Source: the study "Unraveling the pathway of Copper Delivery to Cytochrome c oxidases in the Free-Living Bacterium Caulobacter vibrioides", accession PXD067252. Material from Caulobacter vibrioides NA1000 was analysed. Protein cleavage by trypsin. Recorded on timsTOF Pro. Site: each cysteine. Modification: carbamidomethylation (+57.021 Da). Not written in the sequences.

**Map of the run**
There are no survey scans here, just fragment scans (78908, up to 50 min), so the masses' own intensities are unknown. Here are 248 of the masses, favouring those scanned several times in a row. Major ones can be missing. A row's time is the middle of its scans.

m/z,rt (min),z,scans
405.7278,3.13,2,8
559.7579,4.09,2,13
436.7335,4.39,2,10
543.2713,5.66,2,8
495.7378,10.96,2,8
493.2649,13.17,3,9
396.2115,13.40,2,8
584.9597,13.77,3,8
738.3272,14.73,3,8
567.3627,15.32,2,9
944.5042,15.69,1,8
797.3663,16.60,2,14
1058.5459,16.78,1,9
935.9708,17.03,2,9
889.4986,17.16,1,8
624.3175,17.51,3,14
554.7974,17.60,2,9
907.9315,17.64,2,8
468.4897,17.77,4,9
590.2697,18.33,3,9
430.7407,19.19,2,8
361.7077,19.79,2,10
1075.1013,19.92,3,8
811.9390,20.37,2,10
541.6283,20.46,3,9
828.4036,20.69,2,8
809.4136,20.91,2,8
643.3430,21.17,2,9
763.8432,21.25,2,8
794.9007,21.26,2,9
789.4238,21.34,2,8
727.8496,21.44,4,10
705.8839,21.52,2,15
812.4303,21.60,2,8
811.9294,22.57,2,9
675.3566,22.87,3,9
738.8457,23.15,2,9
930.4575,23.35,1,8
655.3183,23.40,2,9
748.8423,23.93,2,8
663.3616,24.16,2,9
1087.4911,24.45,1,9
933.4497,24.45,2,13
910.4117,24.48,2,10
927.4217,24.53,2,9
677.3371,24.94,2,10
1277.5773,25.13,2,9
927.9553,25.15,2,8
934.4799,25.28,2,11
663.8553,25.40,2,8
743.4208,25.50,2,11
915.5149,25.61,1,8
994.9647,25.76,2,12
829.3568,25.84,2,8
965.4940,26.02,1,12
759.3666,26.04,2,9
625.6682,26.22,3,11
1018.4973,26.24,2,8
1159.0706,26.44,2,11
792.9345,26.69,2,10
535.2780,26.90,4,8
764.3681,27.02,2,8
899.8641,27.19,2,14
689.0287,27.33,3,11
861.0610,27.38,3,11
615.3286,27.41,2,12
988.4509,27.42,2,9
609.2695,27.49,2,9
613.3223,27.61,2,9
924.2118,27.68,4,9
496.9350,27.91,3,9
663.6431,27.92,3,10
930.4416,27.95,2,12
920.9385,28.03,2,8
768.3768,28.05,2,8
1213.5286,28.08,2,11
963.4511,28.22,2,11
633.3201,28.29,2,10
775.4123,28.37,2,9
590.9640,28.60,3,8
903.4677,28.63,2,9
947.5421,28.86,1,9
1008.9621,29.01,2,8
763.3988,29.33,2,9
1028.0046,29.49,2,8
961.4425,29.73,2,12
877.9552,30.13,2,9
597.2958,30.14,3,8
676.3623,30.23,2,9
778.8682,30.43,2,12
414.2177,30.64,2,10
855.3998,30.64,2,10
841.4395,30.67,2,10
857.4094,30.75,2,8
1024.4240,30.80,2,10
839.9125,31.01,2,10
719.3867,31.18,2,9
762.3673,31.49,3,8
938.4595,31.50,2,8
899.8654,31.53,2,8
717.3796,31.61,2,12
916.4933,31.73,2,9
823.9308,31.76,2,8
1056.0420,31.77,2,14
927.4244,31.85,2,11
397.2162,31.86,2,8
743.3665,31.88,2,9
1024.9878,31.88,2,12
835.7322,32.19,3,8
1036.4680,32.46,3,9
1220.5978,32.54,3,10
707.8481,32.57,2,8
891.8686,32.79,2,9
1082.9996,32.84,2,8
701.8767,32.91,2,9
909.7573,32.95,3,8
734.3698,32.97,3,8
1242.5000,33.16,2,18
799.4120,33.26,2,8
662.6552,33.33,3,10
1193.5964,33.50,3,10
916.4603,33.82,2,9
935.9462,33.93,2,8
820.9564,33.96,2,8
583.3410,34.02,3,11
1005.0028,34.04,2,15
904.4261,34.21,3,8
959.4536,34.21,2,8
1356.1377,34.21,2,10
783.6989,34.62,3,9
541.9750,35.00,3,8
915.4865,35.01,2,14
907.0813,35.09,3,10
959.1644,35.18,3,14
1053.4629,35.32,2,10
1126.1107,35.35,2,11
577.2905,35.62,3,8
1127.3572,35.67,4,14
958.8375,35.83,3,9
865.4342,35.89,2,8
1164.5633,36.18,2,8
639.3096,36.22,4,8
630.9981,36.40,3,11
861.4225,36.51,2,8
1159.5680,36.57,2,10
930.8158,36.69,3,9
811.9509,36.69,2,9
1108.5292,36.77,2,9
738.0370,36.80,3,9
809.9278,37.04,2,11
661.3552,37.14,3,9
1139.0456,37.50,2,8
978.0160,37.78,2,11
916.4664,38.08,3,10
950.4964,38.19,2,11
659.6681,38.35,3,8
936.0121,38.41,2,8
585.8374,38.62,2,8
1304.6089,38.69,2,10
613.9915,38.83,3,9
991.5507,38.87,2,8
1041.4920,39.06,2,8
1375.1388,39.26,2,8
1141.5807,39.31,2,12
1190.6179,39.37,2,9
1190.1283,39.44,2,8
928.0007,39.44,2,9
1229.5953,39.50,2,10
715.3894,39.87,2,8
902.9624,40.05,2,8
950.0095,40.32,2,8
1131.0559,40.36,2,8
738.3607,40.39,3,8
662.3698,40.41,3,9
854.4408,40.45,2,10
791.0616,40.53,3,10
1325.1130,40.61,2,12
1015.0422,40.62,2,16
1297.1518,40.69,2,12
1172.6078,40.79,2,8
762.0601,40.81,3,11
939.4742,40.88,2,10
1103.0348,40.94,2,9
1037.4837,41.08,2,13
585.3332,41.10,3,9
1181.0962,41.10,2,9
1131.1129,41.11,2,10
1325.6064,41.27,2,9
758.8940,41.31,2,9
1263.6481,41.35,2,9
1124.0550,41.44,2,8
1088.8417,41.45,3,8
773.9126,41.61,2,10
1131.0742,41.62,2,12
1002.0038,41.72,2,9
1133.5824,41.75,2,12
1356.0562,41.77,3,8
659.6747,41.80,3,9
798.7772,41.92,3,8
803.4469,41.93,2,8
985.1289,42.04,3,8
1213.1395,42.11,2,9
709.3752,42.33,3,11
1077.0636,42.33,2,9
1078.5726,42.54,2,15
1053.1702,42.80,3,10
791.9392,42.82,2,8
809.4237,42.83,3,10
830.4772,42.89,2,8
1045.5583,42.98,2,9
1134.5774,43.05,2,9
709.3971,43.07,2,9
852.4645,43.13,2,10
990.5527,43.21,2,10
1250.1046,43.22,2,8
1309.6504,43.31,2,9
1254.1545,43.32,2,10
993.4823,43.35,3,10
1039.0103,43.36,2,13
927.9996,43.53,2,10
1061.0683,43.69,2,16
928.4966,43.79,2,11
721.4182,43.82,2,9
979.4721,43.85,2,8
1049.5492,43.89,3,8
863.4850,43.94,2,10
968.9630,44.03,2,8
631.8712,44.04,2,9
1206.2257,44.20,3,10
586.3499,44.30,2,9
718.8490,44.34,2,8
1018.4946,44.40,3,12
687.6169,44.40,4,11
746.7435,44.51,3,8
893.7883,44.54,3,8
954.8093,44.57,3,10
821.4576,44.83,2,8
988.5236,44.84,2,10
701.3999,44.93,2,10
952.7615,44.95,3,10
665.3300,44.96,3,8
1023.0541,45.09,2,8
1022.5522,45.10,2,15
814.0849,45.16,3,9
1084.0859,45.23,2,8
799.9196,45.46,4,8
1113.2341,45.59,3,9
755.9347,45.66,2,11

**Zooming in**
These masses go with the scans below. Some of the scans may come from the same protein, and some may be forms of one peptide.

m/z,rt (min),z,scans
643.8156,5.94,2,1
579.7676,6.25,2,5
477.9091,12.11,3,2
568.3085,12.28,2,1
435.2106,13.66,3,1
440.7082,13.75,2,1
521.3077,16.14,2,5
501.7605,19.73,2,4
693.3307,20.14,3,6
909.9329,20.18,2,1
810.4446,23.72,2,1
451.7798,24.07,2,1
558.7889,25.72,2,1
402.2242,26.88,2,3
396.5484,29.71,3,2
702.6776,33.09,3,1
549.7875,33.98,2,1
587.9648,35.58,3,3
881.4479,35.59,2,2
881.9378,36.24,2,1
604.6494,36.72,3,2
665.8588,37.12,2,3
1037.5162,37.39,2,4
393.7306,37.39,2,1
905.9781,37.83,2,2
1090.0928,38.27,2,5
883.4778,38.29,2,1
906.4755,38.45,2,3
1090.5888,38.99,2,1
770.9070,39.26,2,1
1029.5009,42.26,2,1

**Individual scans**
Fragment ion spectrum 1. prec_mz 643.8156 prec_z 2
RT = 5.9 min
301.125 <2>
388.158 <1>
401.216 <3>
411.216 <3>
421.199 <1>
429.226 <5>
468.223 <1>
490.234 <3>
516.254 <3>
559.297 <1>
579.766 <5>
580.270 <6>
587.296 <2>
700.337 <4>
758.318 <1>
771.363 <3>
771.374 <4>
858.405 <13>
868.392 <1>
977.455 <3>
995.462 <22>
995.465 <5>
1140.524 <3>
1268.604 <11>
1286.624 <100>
Rank 1: KYHSANGQPER, probability 0.99
Matched peaks: 388.158 -> int(YHS); 401.216 -> y3; 411.216 -> b3-H2O; 421.199 -> y8-NH3^2+; 429.226 -> b3; 516.254 -> b4; 559.297 -> a5; 579.766 -> y10^2+; 580.270 -> y10^2+ M+1; 587.296 -> b5; 700.337 -> y6; 771.374 -> y7; 858.405 -> y8; 868.392 -> b8-H2O; 977.455 -> y9-H2O; 995.465 -> y9; 1140.524 -> y10-H2O; 1286.624 -> precursor

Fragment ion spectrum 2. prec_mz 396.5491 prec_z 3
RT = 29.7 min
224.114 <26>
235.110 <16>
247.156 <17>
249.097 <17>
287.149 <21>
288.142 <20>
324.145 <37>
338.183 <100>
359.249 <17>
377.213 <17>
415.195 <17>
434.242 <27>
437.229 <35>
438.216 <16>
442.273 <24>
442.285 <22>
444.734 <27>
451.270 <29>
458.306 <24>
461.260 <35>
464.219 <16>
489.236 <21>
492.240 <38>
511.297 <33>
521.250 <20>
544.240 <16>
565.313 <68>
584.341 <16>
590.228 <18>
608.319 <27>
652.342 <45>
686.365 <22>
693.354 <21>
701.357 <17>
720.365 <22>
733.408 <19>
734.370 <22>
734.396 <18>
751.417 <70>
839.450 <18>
Rank 1: LWHVSNIYR, probability 0.99
Matched peaks: 324.145 -> int(WH); 338.183 -> y2; 434.242 -> y3-NH3; 437.229 -> b3; 444.734 -> y7^2+; 451.270 -> y3; 565.313 -> y4; 652.342 -> y5; 733.408 -> y6-H2O; 734.370 -> y6-NH3; 751.417 -> y6

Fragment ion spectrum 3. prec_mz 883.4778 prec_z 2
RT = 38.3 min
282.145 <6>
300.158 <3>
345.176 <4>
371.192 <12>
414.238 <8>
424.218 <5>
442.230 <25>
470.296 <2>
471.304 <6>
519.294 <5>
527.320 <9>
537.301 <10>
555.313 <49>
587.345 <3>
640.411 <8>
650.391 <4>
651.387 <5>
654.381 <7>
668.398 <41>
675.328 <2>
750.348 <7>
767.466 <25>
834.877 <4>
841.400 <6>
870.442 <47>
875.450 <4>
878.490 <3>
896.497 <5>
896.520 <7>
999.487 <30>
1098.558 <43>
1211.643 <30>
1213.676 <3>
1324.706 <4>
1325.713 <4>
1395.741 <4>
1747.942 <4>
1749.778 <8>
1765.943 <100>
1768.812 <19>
Rank 1: PTTAAIIVEPVQGEGGAR, probability 0.90
Matched peaks: 282.145 -> b3-H2O; 300.158 -> b3; 345.176 -> int(TTAA); 371.192 -> b4; 414.238 -> a5; 424.218 -> b5-H2O; 442.230 -> b5; 527.320 -> a6; 537.301 -> b6-H2O; 555.313 -> b6; 650.391 -> b7-H2O; 668.398 -> b7; 767.466 -> b8; 870.442 -> y9; 878.490 -> b9-H2O; 896.520 -> b9; 999.487 -> y10; 1098.558 -> y11; 1211.643 -> y12; 1324.706 -> y13; 1325.713 -> y13 M+1; 1765.943 -> precursor

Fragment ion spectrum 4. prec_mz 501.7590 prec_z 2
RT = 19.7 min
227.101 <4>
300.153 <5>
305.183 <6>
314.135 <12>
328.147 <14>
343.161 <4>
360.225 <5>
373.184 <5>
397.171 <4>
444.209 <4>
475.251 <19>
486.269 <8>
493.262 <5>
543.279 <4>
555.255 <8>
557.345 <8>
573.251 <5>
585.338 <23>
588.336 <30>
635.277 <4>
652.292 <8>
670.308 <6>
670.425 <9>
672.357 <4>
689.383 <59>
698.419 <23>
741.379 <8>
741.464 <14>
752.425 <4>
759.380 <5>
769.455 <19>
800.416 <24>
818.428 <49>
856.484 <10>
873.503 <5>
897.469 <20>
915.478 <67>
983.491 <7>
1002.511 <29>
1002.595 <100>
Rank 1: SPETLDNVK, probability 0.99
Matched peaks: 227.101 -> int(PE); 314.135 -> b3; 343.161 -> int(LDN); 360.225 -> y3; 397.171 -> b4-H2O; 444.209 -> int(TLDN); 475.251 -> y4; 588.336 -> y5; 670.308 -> int(PETLDN); 672.357 -> y6-NH3; 689.383 -> y6; 800.416 -> y7-H2O; 818.428 -> y7; 897.469 -> y8-H2O; 915.478 -> y8; 1002.511 -> precursor
Probable second peptide in the scan: RSEIVLASK (2+), giving 305.183 -> y3; 373.184 -> b3; 486.269 -> b4; 585.338 -> b5; 698.419 -> b6; 769.455 -> b7; 856.484 -> b8

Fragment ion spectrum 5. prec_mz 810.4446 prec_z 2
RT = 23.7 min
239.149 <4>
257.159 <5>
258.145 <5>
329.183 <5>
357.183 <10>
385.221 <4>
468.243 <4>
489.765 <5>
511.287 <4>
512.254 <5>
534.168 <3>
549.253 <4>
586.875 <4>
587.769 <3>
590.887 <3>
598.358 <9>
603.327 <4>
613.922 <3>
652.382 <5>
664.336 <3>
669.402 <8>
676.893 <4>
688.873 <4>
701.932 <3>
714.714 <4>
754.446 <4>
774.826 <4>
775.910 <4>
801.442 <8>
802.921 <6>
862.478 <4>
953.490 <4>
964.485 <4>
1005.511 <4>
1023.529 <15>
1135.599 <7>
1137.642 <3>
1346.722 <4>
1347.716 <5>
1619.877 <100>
Rank 1: DLQKIAGKYAEQQK, probability 0.90
Matched peaks: 257.159 -> y2-H2O; 258.145 -> y2-NH3; 329.183 -> a3; 357.183 -> b3; 385.221 -> y3-H2O; 468.243 -> b4-NH3; 598.358 -> b5; 669.402 -> b6; 801.442 -> precursor-H2O^2+; 1005.511 -> y9-NH3; 1135.599 -> y10; 1619.877 -> precursor

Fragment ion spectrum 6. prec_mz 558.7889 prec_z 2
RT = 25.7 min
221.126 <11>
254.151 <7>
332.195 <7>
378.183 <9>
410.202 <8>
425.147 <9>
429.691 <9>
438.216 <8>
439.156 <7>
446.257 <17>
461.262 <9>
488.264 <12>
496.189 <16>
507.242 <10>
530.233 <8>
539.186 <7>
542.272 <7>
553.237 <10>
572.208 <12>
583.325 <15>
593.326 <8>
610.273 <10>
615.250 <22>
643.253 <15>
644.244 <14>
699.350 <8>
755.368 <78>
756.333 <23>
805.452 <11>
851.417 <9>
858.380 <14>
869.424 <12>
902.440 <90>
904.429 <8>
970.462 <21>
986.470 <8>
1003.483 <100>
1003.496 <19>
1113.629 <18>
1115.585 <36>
Rank 1: LTFGDHDAIK, probability 0.99
Matched peaks: 378.183 -> y7^2+; 439.156 -> int(DHDA); 446.257 -> y4; 583.325 -> y5; 755.368 -> y7; 902.440 -> y8; 970.462 -> b9; 986.470 -> y9-NH3; 1003.483 -> y9

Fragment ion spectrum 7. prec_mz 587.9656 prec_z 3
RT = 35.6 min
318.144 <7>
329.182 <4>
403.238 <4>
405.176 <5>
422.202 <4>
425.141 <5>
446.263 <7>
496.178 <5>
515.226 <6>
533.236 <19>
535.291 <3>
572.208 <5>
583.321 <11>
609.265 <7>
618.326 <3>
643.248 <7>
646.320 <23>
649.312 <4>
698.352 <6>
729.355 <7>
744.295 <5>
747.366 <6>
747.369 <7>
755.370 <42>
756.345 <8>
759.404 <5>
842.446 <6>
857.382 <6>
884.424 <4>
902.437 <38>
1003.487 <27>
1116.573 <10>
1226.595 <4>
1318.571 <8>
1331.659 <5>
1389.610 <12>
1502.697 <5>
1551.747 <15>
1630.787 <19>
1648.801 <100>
Against scan 6, the neutral mass is about 645.31 Da heavier. Shared peaks include scan 6's y4, y5, y7, y8 and y9.
Rank 1: LPGYSQLTFGDHDAIK, probability 0.99
Matched peaks: 318.144 -> int(PGY); 329.182 -> int(SQL); 405.176 -> int(PGYS); 425.141 -> int(GDHD); 446.263 -> y4; 533.236 -> int(PGYSQ); 583.321 -> y5; 618.326 -> a6; 646.320 -> b6; 698.352 -> y6; 755.370 -> y7; 759.404 -> b7; 842.446 -> b8-H2O; 884.424 -> y8-H2O; 902.437 -> y8; 1003.487 -> y9; 1116.573 -> y10; 1331.659 -> y12; 1502.697 -> b14; 1551.747 -> y14; 1630.787 -> y15-H2O; 1648.801 -> y15

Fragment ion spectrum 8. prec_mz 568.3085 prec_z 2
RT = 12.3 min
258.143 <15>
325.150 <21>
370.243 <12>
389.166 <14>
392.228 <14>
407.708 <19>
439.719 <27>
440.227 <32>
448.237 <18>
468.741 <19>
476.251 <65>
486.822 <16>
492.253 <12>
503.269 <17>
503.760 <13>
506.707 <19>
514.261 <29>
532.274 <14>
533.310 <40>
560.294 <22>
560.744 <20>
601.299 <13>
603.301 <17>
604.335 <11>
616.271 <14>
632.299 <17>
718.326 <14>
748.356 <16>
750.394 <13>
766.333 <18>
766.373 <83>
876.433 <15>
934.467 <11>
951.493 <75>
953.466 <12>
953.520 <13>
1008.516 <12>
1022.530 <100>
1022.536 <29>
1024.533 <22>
Rank 1: IAGKYAEQQK, probability 0.99
Matched peaks: 258.143 -> y2-NH3; 370.243 -> b4; 476.251 -> y8^2+; 514.261 -> y4-H2O; 532.274 -> y4; 533.310 -> b5; 748.356 -> y6-H2O; 766.373 -> y6; 934.467 -> y8-NH3; 951.493 -> y8; 1022.530 -> y9

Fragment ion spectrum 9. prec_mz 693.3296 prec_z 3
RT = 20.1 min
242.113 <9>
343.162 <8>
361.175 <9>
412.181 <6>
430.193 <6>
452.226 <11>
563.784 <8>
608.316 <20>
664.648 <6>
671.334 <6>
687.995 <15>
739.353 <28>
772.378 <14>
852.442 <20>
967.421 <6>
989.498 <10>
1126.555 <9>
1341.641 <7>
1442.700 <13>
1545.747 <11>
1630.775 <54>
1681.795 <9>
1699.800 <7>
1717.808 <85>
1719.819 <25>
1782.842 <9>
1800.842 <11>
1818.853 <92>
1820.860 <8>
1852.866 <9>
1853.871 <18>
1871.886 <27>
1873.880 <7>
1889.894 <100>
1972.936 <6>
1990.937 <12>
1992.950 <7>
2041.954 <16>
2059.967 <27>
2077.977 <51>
Rank 1: STATSSTTSQHHIMGVYNR, probability 0.99
Matched peaks: 242.113 -> b3-H2O; 343.162 -> b4-H2O; 361.175 -> b4; 430.193 -> b5-H2O; 452.226 -> y3; 563.784 -> y9^2+; 608.316 -> y5; 671.334 -> y11^2+; 739.353 -> y6; 772.378 -> y13^2+; 852.442 -> y7; 989.498 -> y8; 1126.555 -> y9; 1341.641 -> y11; 1442.700 -> y12; 1630.775 -> y14; 1699.800 -> y15-H2O; 1717.808 -> y15; 1800.842 -> y16-H2O; 1818.853 -> y16; 1871.886 -> y17-H2O; 1889.894 -> y17; 1972.936 -> y18-H2O; 1990.937 -> y18; 2077.977 -> precursor

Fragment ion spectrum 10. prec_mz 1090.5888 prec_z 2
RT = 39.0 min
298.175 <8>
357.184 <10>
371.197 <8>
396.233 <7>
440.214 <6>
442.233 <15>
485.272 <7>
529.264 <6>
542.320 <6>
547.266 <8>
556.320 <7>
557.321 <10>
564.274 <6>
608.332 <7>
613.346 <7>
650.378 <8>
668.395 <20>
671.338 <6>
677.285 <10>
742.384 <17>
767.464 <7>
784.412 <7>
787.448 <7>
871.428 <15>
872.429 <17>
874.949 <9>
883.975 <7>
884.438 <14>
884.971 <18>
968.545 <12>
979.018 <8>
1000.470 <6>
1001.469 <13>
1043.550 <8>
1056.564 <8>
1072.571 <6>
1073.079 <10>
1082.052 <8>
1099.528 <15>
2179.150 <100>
Rank 1: AAIASPTTAAIIVEPVQ[Deamidated]GEGGAR, probability 0.75
Matched peaks: 784.412 -> b9; 871.428 -> y9; 874.949 -> y18-H2O^2+; 883.975 -> y18^2+; 968.545 -> b11; 1000.470 -> y10; 1082.052 -> precursor-NH3^2+; 1099.528 -> y11

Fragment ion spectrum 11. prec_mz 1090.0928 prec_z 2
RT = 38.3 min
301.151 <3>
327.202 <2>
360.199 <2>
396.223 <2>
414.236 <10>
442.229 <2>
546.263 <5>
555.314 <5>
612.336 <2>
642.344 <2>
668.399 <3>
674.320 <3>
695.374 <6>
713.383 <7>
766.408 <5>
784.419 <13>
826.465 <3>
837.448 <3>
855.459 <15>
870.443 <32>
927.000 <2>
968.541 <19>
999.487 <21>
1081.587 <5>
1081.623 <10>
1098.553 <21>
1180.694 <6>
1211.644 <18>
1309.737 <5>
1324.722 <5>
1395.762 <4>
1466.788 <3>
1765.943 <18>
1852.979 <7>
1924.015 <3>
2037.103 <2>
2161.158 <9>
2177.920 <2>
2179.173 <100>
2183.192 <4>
Against scan 3, this peptide measures about 413.23 Da heavier. Shared peaks include scan 3's y9, y10, y11, y12 and y13. Moved by the same mass: that scan's b3 to 713.383 (b8 here), b4 to 784.419 (b9 here), b5 to 855.459 (b10 here), b6 to 968.541 (b11 here), b7 to 1081.623 (b12 here).
Rank 1: AAIASPTTAAIIVEPVQGEGGAR, probability 0.99
Matched peaks: 327.202 -> b4; 360.199 -> y4; 396.223 -> b5-H2O; 414.236 -> b5; 442.229 -> int(PTTAA); 546.263 -> y6; 555.314 -> int(PTTAAI); 612.336 -> b7; 674.320 -> y7; 695.374 -> b8-H2O; 713.383 -> b8; 766.408 -> b9-H2O; 784.419 -> b9; 837.448 -> b10-H2O; 855.459 -> b10; 870.443 -> y9; 927.000 -> y19^2+; 968.541 -> b11; 999.487 -> y10; 1081.623 -> b12; 1098.553 -> y11; 1180.694 -> b13; 1211.644 -> y12; 1309.737 -> b14; 1324.722 -> y13; 1395.762 -> y14; 1466.788 -> y15; 1765.943 -> y18; 1852.979 -> y19; 1924.015 -> y20; 2037.103 -> y21; 2179.173 -> precursor

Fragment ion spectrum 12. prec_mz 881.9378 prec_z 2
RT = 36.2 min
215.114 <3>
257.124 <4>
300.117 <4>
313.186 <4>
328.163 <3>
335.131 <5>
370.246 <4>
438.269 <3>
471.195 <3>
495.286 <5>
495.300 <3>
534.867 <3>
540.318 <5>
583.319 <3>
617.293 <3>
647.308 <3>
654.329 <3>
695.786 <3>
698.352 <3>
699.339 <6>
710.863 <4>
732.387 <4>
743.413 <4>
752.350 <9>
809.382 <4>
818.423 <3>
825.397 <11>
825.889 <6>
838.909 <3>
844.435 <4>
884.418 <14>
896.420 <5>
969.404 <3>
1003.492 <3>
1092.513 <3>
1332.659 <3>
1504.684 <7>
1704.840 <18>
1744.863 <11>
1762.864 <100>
Against scan 7, the neutral mass is about 0.99 Da heavier. The peaks in common include scan 7's y5, y6 and y9. Shifted by that mass: scan 7's b6 to 647.308, y12 to 1332.659.
Rank 1: LPGYSQ[Deamidated]LTFGDHDAIK, probability 0.85
Matched peaks: 583.319 -> y5; 647.308 -> b6; 698.352 -> y6; 752.350 -> b14^2+; 825.397 -> y15^2+; 884.418 -> y8-H2O; 1003.492 -> y9; 1332.659 -> y12

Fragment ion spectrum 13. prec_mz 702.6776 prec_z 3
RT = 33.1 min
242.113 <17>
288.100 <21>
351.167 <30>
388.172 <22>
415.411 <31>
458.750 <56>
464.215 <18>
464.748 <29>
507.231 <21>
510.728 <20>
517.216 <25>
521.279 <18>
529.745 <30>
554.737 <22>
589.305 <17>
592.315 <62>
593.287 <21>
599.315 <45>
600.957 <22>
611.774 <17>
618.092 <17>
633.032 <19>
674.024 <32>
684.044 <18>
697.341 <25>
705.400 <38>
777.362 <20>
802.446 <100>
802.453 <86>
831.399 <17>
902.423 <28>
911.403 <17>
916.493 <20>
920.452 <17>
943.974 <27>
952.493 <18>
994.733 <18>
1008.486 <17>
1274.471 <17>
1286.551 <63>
Rank 1: GM[Oxidation]TVAAHGSTFGGNPLAM[Oxidation]AVGK, probability 0.90
Matched peaks: 242.113 -> b3-CH4SO; 288.100 -> b3-H2O; 458.750 -> y9^2+; 521.279 -> y5; 529.745 -> b11-H2O^2+; 589.305 -> y12^2+; 592.315 -> y6; 705.400 -> y7; 802.446 -> y8; 902.423 -> b19^2+; 911.403 -> b10-H2O; 916.493 -> y9; 1286.551 -> b14-H2O

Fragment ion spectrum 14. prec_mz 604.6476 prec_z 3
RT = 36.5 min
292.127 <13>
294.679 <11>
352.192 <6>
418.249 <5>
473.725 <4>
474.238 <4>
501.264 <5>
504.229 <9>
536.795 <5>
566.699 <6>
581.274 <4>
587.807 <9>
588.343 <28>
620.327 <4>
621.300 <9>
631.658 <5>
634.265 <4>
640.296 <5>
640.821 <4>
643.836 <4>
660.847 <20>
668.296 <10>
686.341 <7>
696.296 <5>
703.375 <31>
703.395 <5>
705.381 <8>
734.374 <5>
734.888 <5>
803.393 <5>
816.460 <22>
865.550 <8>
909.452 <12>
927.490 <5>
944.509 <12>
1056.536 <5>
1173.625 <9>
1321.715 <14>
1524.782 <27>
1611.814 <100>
Rank 1: TVSGFFTQQLN[Deamidated]GLKDR, probability 0.99
Matched peaks: 292.127 -> int(SGF); 294.679 -> y5^2+; 352.192 -> y6^2+; 474.238 -> b5-H2O; 536.795 -> y9^2+; 588.343 -> y5; 621.300 -> b6-H2O; 660.847 -> y11^2+; 686.341 -> y6-NH3; 703.375 -> y6; 734.374 -> y12^2+; 816.460 -> y7; 927.490 -> y8-NH3; 944.509 -> y8; 1173.625 -> y10; 1524.782 -> y13; 1611.814 -> y14

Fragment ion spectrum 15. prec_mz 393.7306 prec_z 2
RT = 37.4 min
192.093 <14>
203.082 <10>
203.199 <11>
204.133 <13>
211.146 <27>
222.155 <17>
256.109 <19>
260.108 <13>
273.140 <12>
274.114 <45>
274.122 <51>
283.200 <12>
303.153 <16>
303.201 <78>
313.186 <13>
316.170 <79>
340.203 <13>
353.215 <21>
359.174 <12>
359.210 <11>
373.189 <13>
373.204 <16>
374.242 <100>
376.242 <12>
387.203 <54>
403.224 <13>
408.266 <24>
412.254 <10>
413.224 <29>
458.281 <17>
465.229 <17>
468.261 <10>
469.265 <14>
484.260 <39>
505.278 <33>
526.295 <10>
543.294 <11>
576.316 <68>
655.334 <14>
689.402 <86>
Rank 1: PLAMAVGK, probability 0.99
Matched peaks: 204.133 -> y2; 211.146 -> b2; 274.122 -> int(AMA); 303.201 -> y3; 316.170 -> int(LAM); 359.174 -> int(MAVG); 373.189 -> int(AMAV); 374.242 -> y4; 387.203 -> int(LAMA); 413.224 -> b4; 484.260 -> b5; 505.278 -> y5; 576.316 -> y6; 689.402 -> y7

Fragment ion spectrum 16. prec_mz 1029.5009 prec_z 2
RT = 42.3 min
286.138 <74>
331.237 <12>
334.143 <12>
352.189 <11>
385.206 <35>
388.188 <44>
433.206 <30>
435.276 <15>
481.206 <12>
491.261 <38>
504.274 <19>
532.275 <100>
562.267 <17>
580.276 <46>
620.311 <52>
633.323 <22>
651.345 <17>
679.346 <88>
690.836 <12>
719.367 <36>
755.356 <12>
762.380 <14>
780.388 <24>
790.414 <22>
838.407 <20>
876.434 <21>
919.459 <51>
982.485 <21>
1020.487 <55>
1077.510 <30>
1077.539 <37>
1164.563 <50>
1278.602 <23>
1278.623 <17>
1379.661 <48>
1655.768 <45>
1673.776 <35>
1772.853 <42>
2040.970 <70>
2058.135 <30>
Rank 1: ADVVFFTNSGTEAVECALK, probability 0.99
Matched peaks: 286.138 -> b3; 331.237 -> y3; 385.206 -> b4; 491.261 -> y4; 532.275 -> b5; 620.311 -> y5; 651.345 -> a6; 679.346 -> b6; 719.367 -> y6; 755.356 -> y14-NH3^2+; 762.380 -> b7-H2O; 780.388 -> b7; 790.414 -> y7; 876.434 -> b8-H2O; 919.459 -> y8; 1020.487 -> y9; 1077.510 -> y10; 1164.563 -> y11; 1278.602 -> y12; 1379.661 -> y13; 1655.768 -> y15-H2O; 1673.776 -> y15; 1772.853 -> y16

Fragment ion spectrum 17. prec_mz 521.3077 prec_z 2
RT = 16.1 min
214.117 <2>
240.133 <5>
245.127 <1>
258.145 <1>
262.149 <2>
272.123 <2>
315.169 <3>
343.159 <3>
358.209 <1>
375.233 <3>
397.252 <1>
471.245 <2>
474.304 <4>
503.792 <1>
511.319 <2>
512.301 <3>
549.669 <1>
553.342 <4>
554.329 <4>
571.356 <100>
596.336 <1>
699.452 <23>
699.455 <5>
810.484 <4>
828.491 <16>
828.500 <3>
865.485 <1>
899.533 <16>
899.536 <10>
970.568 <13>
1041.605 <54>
Rank 1: AAAEKPVLSR, probability 0.99
Matched peaks: 214.117 -> b3; 240.133 -> int(EK-H2O); 245.127 -> y2-NH3; 258.145 -> int(EK); 262.149 -> y2; 272.123 -> int(AAE); 343.159 -> b4; 358.209 -> y3-NH3; 375.233 -> y3; 474.304 -> y4; 512.301 -> precursor-H2O^2+; 553.342 -> y5-H2O; 554.329 -> y5-NH3; 571.356 -> y5; 699.452 -> y6; 810.484 -> y7-H2O; 828.491 -> y7; 899.533 -> y8; 970.568 -> y9; 1041.605 -> precursor

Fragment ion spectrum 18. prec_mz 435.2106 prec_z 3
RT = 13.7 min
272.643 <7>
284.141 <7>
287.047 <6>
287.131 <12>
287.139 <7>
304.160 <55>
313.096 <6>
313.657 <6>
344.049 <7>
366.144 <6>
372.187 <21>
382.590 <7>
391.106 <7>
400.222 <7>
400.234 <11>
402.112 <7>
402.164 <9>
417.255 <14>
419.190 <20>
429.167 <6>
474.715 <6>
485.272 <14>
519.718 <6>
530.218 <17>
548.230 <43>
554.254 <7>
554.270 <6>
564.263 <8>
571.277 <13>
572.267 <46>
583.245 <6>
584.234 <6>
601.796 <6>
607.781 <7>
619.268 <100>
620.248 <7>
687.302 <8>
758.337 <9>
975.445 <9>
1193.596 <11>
Rank 1: AEKDGAIAEDER, probability 0.99
Matched peaks: 287.139 -> y2-NH3; 304.160 -> y2; 372.187 -> int(KDGA); 402.164 -> y3-NH3; 419.190 -> y3; 530.218 -> y4-H2O; 548.230 -> y4; 554.254 -> b6-H2O; 572.267 -> b6; 607.781 -> y11-H2O^2+; 619.268 -> y5; 975.445 -> y9

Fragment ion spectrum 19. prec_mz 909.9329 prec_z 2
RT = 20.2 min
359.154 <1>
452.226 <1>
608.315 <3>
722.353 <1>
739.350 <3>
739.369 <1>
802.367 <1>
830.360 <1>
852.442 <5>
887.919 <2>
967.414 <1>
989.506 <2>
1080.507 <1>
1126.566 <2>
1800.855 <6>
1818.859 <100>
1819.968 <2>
Relative to scan 9, the neutral mass is about 259.12 Da lighter. Recurring here: that scan's y3, y5, y6, y7, y8 and y9.
Rank 1: TSSTTSQHHIMGVYNR, probability 0.90
Matched peaks: 359.154 -> b4-H2O; 452.226 -> y3; 608.315 -> y5; 739.350 -> y6; 802.367 -> a8; 830.360 -> b8; 852.442 -> y7; 967.414 -> b9; 989.506 -> y8; 1080.507 -> b10; 1126.566 -> y9; 1818.859 -> precursor

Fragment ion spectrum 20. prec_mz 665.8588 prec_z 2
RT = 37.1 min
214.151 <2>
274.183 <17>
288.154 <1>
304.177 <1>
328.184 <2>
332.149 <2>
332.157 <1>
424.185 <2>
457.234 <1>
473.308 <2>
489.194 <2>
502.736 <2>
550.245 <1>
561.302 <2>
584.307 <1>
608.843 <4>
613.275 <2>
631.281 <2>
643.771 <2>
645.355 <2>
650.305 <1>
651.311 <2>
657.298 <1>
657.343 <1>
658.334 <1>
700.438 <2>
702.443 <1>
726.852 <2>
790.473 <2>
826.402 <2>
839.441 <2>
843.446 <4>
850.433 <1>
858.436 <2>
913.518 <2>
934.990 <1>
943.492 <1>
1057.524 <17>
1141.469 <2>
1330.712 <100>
Rank 1: DRFPDVIVDVR, probability 0.90
Matched peaks: 274.183 -> y2; 328.184 -> int(DVI); 613.275 -> b5-H2O; 631.281 -> b5; 657.343 -> precursor-NH3^2+; 700.438 -> y6; 826.402 -> b7-NH3; 843.446 -> b7; 1057.524 -> b9; 1330.712 -> precursor

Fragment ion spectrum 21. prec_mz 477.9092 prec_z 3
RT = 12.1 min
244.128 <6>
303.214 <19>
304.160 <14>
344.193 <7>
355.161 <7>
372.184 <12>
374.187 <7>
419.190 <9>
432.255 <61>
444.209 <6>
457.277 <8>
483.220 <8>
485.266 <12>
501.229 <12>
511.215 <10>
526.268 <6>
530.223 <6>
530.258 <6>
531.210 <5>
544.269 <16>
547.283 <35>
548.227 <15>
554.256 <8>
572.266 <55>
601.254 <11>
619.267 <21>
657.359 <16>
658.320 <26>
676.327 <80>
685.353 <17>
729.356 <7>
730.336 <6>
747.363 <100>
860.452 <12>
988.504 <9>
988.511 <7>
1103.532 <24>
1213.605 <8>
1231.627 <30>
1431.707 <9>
Relative to scan 18, this peptide measures about 128.10 Da heavier. The peaks in common include scan 18's b6. Shifted by that mass: scan 18's y2 to 432.255 (y3 here), y3 to 547.283 (y4 here), y4 to 676.327 (y5 here), y5 to 747.363 (y6 here), y9 to 1103.532 (y10 here).
Rank 1: AEKDGAIAEDERK, probability 0.99
Matched peaks: 244.128 -> int(KD); 303.214 -> y2; 374.187 -> y6^2+; 432.255 -> y3; 444.209 -> b4; 483.220 -> b5-H2O; 501.229 -> b5; 530.223 -> int(EDER); 530.258 -> y4-NH3; 544.269 -> a6; 547.283 -> y4; 554.256 -> b6-H2O; 572.266 -> b6; 657.359 -> a7; 658.320 -> y5-H2O; 676.327 -> y5; 685.353 -> b7; 729.356 -> y6-H2O; 730.336 -> y6-NH3; 747.363 -> y6; 860.452 -> y7; 988.504 -> y9; 1103.532 -> y10; 1231.627 -> y11; 1431.707 -> precursor

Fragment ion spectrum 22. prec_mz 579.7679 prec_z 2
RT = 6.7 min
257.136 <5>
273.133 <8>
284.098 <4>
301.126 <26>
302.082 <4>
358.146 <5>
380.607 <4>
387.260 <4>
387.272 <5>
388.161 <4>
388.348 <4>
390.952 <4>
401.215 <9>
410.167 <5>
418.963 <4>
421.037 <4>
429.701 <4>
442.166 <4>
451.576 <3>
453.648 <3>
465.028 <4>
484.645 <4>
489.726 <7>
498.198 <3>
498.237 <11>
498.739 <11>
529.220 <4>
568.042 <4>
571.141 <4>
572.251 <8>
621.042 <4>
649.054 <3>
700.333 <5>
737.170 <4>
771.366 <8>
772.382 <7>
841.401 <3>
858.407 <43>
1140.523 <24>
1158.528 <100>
Compared with scan 1, this peptide measures about 128.10 Da lighter. The peaks in common include scan 1's y3, y6, y7 and y8. Shifted by that mass: scan 1's b3 to 301.126 (b2 here), b4 to 388.161 (b3 here).
Rank 1: YHSANGQPER, probability 0.99
Matched peaks: 273.133 -> a2; 301.126 -> b2; 388.161 -> b3; 401.215 -> y3; 429.701 -> y8^2+; 489.726 -> y9-NH3^2+; 498.237 -> y9^2+; 498.739 -> y9^2+ M+1; 700.333 -> y6; 771.366 -> y7; 858.407 -> y8; 1158.528 -> precursor

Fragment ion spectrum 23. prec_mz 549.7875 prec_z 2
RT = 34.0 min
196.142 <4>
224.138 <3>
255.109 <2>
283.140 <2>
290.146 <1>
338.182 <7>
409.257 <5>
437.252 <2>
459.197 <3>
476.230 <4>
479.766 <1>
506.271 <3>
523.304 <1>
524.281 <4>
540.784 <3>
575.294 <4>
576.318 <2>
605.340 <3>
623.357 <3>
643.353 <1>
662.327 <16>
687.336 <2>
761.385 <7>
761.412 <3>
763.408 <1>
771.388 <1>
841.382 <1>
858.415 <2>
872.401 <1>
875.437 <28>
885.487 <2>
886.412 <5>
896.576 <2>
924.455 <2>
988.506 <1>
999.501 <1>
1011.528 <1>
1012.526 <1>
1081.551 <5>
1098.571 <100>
Rank 1: not identified

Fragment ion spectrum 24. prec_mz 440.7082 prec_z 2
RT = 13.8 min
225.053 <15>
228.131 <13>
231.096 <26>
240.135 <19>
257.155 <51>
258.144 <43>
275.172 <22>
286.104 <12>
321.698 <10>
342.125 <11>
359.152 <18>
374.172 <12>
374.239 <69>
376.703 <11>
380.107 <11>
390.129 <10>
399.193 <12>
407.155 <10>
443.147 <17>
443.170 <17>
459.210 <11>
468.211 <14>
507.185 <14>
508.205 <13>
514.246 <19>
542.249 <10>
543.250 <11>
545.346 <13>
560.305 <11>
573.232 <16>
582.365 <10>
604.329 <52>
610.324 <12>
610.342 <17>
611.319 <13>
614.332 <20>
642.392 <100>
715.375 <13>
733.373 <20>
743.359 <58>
Rank 1: M[Oxidation]ETEVQK, probability 0.98
Matched peaks: 258.144 -> y2-NH3; 275.172 -> y2; 374.239 -> y3; 459.210 -> int(ETEV); 542.249 -> b5-CH4SO; 604.329 -> y5; 733.373 -> y6

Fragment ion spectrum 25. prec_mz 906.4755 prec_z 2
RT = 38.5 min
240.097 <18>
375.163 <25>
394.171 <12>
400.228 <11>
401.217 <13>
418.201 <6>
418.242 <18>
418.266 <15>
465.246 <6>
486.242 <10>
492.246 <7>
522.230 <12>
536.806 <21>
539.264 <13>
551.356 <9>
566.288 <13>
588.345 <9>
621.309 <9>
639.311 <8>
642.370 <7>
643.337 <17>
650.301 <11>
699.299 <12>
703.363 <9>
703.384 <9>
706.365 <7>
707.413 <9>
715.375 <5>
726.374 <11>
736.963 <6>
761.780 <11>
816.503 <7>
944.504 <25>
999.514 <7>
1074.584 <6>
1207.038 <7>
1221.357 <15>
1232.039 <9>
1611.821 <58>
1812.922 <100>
The same neutral mass as scan 14, at another charge, but 2 min later. Recurring here: scan 14's y5, y6, y8 and y14.
Rank 1: TVSGFFTQQLN[Deamidated]GLKDR, probability 0.70
Matched peaks: 400.228 -> y3-H2O; 401.217 -> y3-NH3; 418.242 -> y3; 492.246 -> b5; 588.345 -> y5; 621.309 -> b6-H2O; 639.311 -> b6; 703.363 -> y6; 944.504 -> y8; 1611.821 -> y14

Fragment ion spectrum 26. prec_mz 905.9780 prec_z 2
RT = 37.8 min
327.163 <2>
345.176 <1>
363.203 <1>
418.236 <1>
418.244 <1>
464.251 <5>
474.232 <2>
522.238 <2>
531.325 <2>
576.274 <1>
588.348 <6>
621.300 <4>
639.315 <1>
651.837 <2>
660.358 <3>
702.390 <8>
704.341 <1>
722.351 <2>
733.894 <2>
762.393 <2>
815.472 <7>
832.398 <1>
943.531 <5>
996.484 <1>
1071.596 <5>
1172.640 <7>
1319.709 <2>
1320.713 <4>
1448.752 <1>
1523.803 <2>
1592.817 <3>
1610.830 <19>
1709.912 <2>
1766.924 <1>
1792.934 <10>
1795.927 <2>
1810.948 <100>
Compared with scan 14, this peptide measures about 0.98 Da lighter. Recurring here: scan 14's y5. Moved by the same mass, divided by the ion's charge: that scan's y6 to 702.390, y7 to 815.472, y8 to 943.531, y10 to 1172.640, y11^2+ to 660.358.
Rank 1: TVSGFFTQQLNGLKDR, probability 0.99
Matched peaks: 327.163 -> b4-H2O; 345.176 -> b4; 418.244 -> y3; 474.232 -> b5-H2O; 531.325 -> y4; 588.348 -> y5; 621.300 -> b6-H2O; 639.315 -> b6; 651.837 -> y11-NH3^2+; 660.358 -> y11^2+; 702.390 -> y6; 722.351 -> b7-H2O; 733.894 -> y12^2+; 762.393 -> y13^2+; 815.472 -> y7; 943.531 -> y8; 996.484 -> b9; 1071.596 -> y9; 1172.640 -> y10; 1319.709 -> y11; 1448.752 -> y12-H2O; 1523.803 -> y13; 1592.817 -> y14-H2O; 1610.830 -> y14; 1709.912 -> y15; 1810.948 -> precursor

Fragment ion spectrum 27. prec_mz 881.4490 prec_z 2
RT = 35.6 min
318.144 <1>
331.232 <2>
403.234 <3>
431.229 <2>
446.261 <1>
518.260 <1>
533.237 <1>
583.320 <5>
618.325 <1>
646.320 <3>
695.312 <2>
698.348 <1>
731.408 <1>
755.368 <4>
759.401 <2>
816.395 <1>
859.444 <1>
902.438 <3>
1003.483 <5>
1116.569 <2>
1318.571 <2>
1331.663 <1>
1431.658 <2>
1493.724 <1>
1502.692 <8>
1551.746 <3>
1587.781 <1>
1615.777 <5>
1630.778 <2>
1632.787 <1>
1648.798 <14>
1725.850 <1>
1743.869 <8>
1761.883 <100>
The same neutral mass as scan 7, in a different charge state and at about the same time. Shared peaks include scan 7's y6, y7, y8, y9, y10, y12, y14 and y15.
Rank 1: LPGYSQLTFGDHDAIK, probability 0.99
Matched peaks: 318.144 -> int(PGY); 331.232 -> y3; 403.234 -> a4; 431.229 -> b4; 446.261 -> y4; 518.260 -> b5; 533.237 -> int(PGYSQ); 583.320 -> y5; 618.325 -> a6; 646.320 -> b6; 698.348 -> y6; 731.408 -> a7; 755.368 -> y7; 759.401 -> b7; 816.395 -> y15-NH3^2+; 902.438 -> y8; 1003.483 -> y9; 1116.569 -> y10; 1331.663 -> y12; 1431.658 -> b13; 1502.692 -> b14; 1551.746 -> y14; 1587.781 -> a15; 1615.777 -> b15; 1630.778 -> y15-H2O; 1648.798 -> y15; 1761.883 -> precursor

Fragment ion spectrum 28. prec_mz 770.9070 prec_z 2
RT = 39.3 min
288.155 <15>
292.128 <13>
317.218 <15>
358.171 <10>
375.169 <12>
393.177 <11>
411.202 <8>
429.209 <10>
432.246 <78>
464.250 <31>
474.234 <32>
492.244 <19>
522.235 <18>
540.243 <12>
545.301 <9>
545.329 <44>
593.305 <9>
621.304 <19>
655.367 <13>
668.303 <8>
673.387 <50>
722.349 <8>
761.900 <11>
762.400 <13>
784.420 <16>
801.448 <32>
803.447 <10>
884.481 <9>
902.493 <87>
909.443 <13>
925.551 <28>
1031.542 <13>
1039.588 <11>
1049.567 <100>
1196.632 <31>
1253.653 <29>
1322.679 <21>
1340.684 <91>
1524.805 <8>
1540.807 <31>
Compared with scan 14, the neutral mass is about 271.12 Da lighter. Shifted by that mass: scan 14's y5 to 317.218 (y3 here), y6 to 432.246 (y4 here), y7 to 545.329 (y5 here), y8 to 673.387 (y6 here), y10 to 902.493 (y8 here).
Rank 1: TVSGFFTQQLN[Deamidated]GLK, probability 0.99
Matched peaks: 288.155 -> b3; 292.128 -> int(SGF); 317.218 -> y3; 358.171 -> int(TQQ); 432.246 -> y4; 464.250 -> a5; 474.234 -> b5-H2O; 492.244 -> b5; 545.329 -> y5; 621.304 -> b6-H2O; 673.387 -> y6; 722.349 -> b7-H2O; 761.900 -> precursor-H2O^2+; 762.400 -> precursor-H2O^2+ M+1; 784.420 -> y7-NH3; 801.448 -> y7; 884.481 -> y8-H2O; 902.493 -> y8; 1049.567 -> y9; 1196.632 -> y10; 1253.653 -> y11; 1322.679 -> y12-H2O; 1340.684 -> y12; 1540.807 -> precursor

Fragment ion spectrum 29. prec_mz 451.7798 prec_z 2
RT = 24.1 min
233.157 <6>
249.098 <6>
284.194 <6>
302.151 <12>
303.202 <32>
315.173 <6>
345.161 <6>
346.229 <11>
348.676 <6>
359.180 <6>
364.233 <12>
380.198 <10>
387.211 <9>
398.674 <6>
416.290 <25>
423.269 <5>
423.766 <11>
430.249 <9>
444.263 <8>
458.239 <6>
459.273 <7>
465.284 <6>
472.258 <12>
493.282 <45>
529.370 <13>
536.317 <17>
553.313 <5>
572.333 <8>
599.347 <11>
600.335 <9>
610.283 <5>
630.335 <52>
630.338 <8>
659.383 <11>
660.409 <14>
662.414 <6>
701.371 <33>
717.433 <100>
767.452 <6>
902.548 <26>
Rank 1: GKGMLIGVK, probability 0.99
Matched peaks: 284.194 -> int(LIG); 302.151 -> int(GML); 303.202 -> y3; 416.290 -> y4; 423.269 -> y8^2+; 430.249 -> int(KGML); 529.370 -> y5; 660.409 -> y6; 717.433 -> y7; 902.548 -> precursor

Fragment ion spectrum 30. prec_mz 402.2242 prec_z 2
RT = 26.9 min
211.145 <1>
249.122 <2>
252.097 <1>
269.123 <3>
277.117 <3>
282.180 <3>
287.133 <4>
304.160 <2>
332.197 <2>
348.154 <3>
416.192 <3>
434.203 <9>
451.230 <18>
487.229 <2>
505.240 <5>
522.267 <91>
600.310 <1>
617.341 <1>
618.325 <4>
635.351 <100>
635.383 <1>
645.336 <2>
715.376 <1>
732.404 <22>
Rank 1: APLAFER, probability 0.99
Matched peaks: 211.145 -> int(PL); 249.122 -> int(FE-CO); 277.117 -> int(FE); 282.180 -> b3; 287.133 -> y2-NH3; 304.160 -> y2; 332.197 -> int(LAF); 348.154 -> int(AFE); 434.203 -> y3-NH3; 451.230 -> y3; 505.240 -> y4-NH3; 522.267 -> y4; 617.341 -> y5-H2O; 618.325 -> y5-NH3; 635.351 -> y5; 715.376 -> y6-NH3; 732.404 -> y6

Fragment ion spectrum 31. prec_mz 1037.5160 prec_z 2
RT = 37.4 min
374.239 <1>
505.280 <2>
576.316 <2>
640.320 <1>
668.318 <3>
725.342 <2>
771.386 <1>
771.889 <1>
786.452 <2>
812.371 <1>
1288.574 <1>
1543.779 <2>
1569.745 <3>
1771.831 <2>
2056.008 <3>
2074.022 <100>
Relative to scan 15, the neutral mass is about 1287.57 Da heavier. Recurring here: that scan's y4, y5 and y6. Moved by the same mass: that scan's b5 to 1771.831 (b19 here).
Rank 1: GMTVAAHGSTFGGNPLAMAVGK, probability 0.90
Matched peaks: 374.239 -> y4; 505.280 -> y5; 576.316 -> y6; 640.320 -> a7; 668.318 -> b7; 725.342 -> b8; 786.452 -> y8; 812.371 -> b9; 1288.574 -> b14; 1543.779 -> y16; 1569.745 -> b17; 1771.831 -> b19; 2074.022 -> precursor

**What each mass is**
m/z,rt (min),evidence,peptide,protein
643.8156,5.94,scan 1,KYHSANGQPER,argD2
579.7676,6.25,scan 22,YHSANGQPER,argD2
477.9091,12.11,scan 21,AEKDGAIAEDERK,frr
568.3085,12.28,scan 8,IAGKYAEQQK,frr
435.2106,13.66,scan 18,AEKDGAIAEDER,frr
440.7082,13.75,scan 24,M[Oxidation]ETEVQK,frr
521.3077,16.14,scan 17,AAAEKPVLSR,frr
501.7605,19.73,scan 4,SPETLDNVK,argD2
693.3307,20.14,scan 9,STATSSTTSQHHIMGVYNR,argD2
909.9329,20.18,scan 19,TSSTTSQHHIMGVYNR,argD2
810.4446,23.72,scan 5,DLQKIAGKYAEQQK,frr
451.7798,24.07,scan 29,GKGMLIGVK,argD2
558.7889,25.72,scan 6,LTFGDHDAIK,argD2
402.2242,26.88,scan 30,APLAFER,argD2
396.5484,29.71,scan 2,LWHVSNIYR,argD2
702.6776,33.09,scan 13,GM[Oxidation]TVAAHGSTFGGNPLAM[Oxidation]AVGK,argD2
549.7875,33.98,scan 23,unlabelled,-
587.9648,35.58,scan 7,LPGYSQLTFGDHDAIK,argD2
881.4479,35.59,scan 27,LPGYSQLTFGDHDAIK,argD2
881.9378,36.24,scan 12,LPGYSQ[Deamidated]LTFGDHDAIK,argD2
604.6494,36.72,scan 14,TVSGFFTQQLN[Deamidated]GLKDR,argD2
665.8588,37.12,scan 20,DRFPDVIVDVR,argD2
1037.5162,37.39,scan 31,GMTVAAHGSTFGGNPLAMAVGK,argD2
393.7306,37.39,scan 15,PLAMAVGK,argD2
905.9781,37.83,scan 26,TVSGFFTQQLNGLKDR,argD2
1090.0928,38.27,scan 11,AAIASPTTAAIIVEPVQGEGGAR,argD2
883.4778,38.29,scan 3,PTTAAIIVEPVQGEGGAR,argD2
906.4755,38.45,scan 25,TVSGFFTQQLN[Deamidated]GLKDR (uncertain),"argD2, if the peptide is right"
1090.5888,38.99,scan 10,AAIASPTTAAIIVEPVQ[Deamidated]GEGGAR (uncertain),"argD2, if the peptide is right"
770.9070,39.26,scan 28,TVSGFFTQQLN[Deamidated]GLK,argD2
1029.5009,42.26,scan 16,ADVVFFTNSGTEAVECALK,argD2

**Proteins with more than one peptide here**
- Scans 1, 2, 3, 4, 6, 7, 9, 11, 12, 13, 14, 15, 16, 19, 20, 22, 26, 27, 28, 29, 30 and 31: 18 peptides of Acetylornithine aminotransferase 2 (argD2, Q9A652). These scans cover residues 2-27, 71-79, 96-114, 118-128, 162-200, 274-295 and 303-345 of its 405 residues. Scans 10 and 25 may belong here too.
- Scans 5, 8, 17, 18, 21 and 24: 6 peptides of Ribosome-recycling factor (frr, B8GWS0). These scans cover residues 2-11, 115-128, 145-157 and 159-165 of its 188 residues.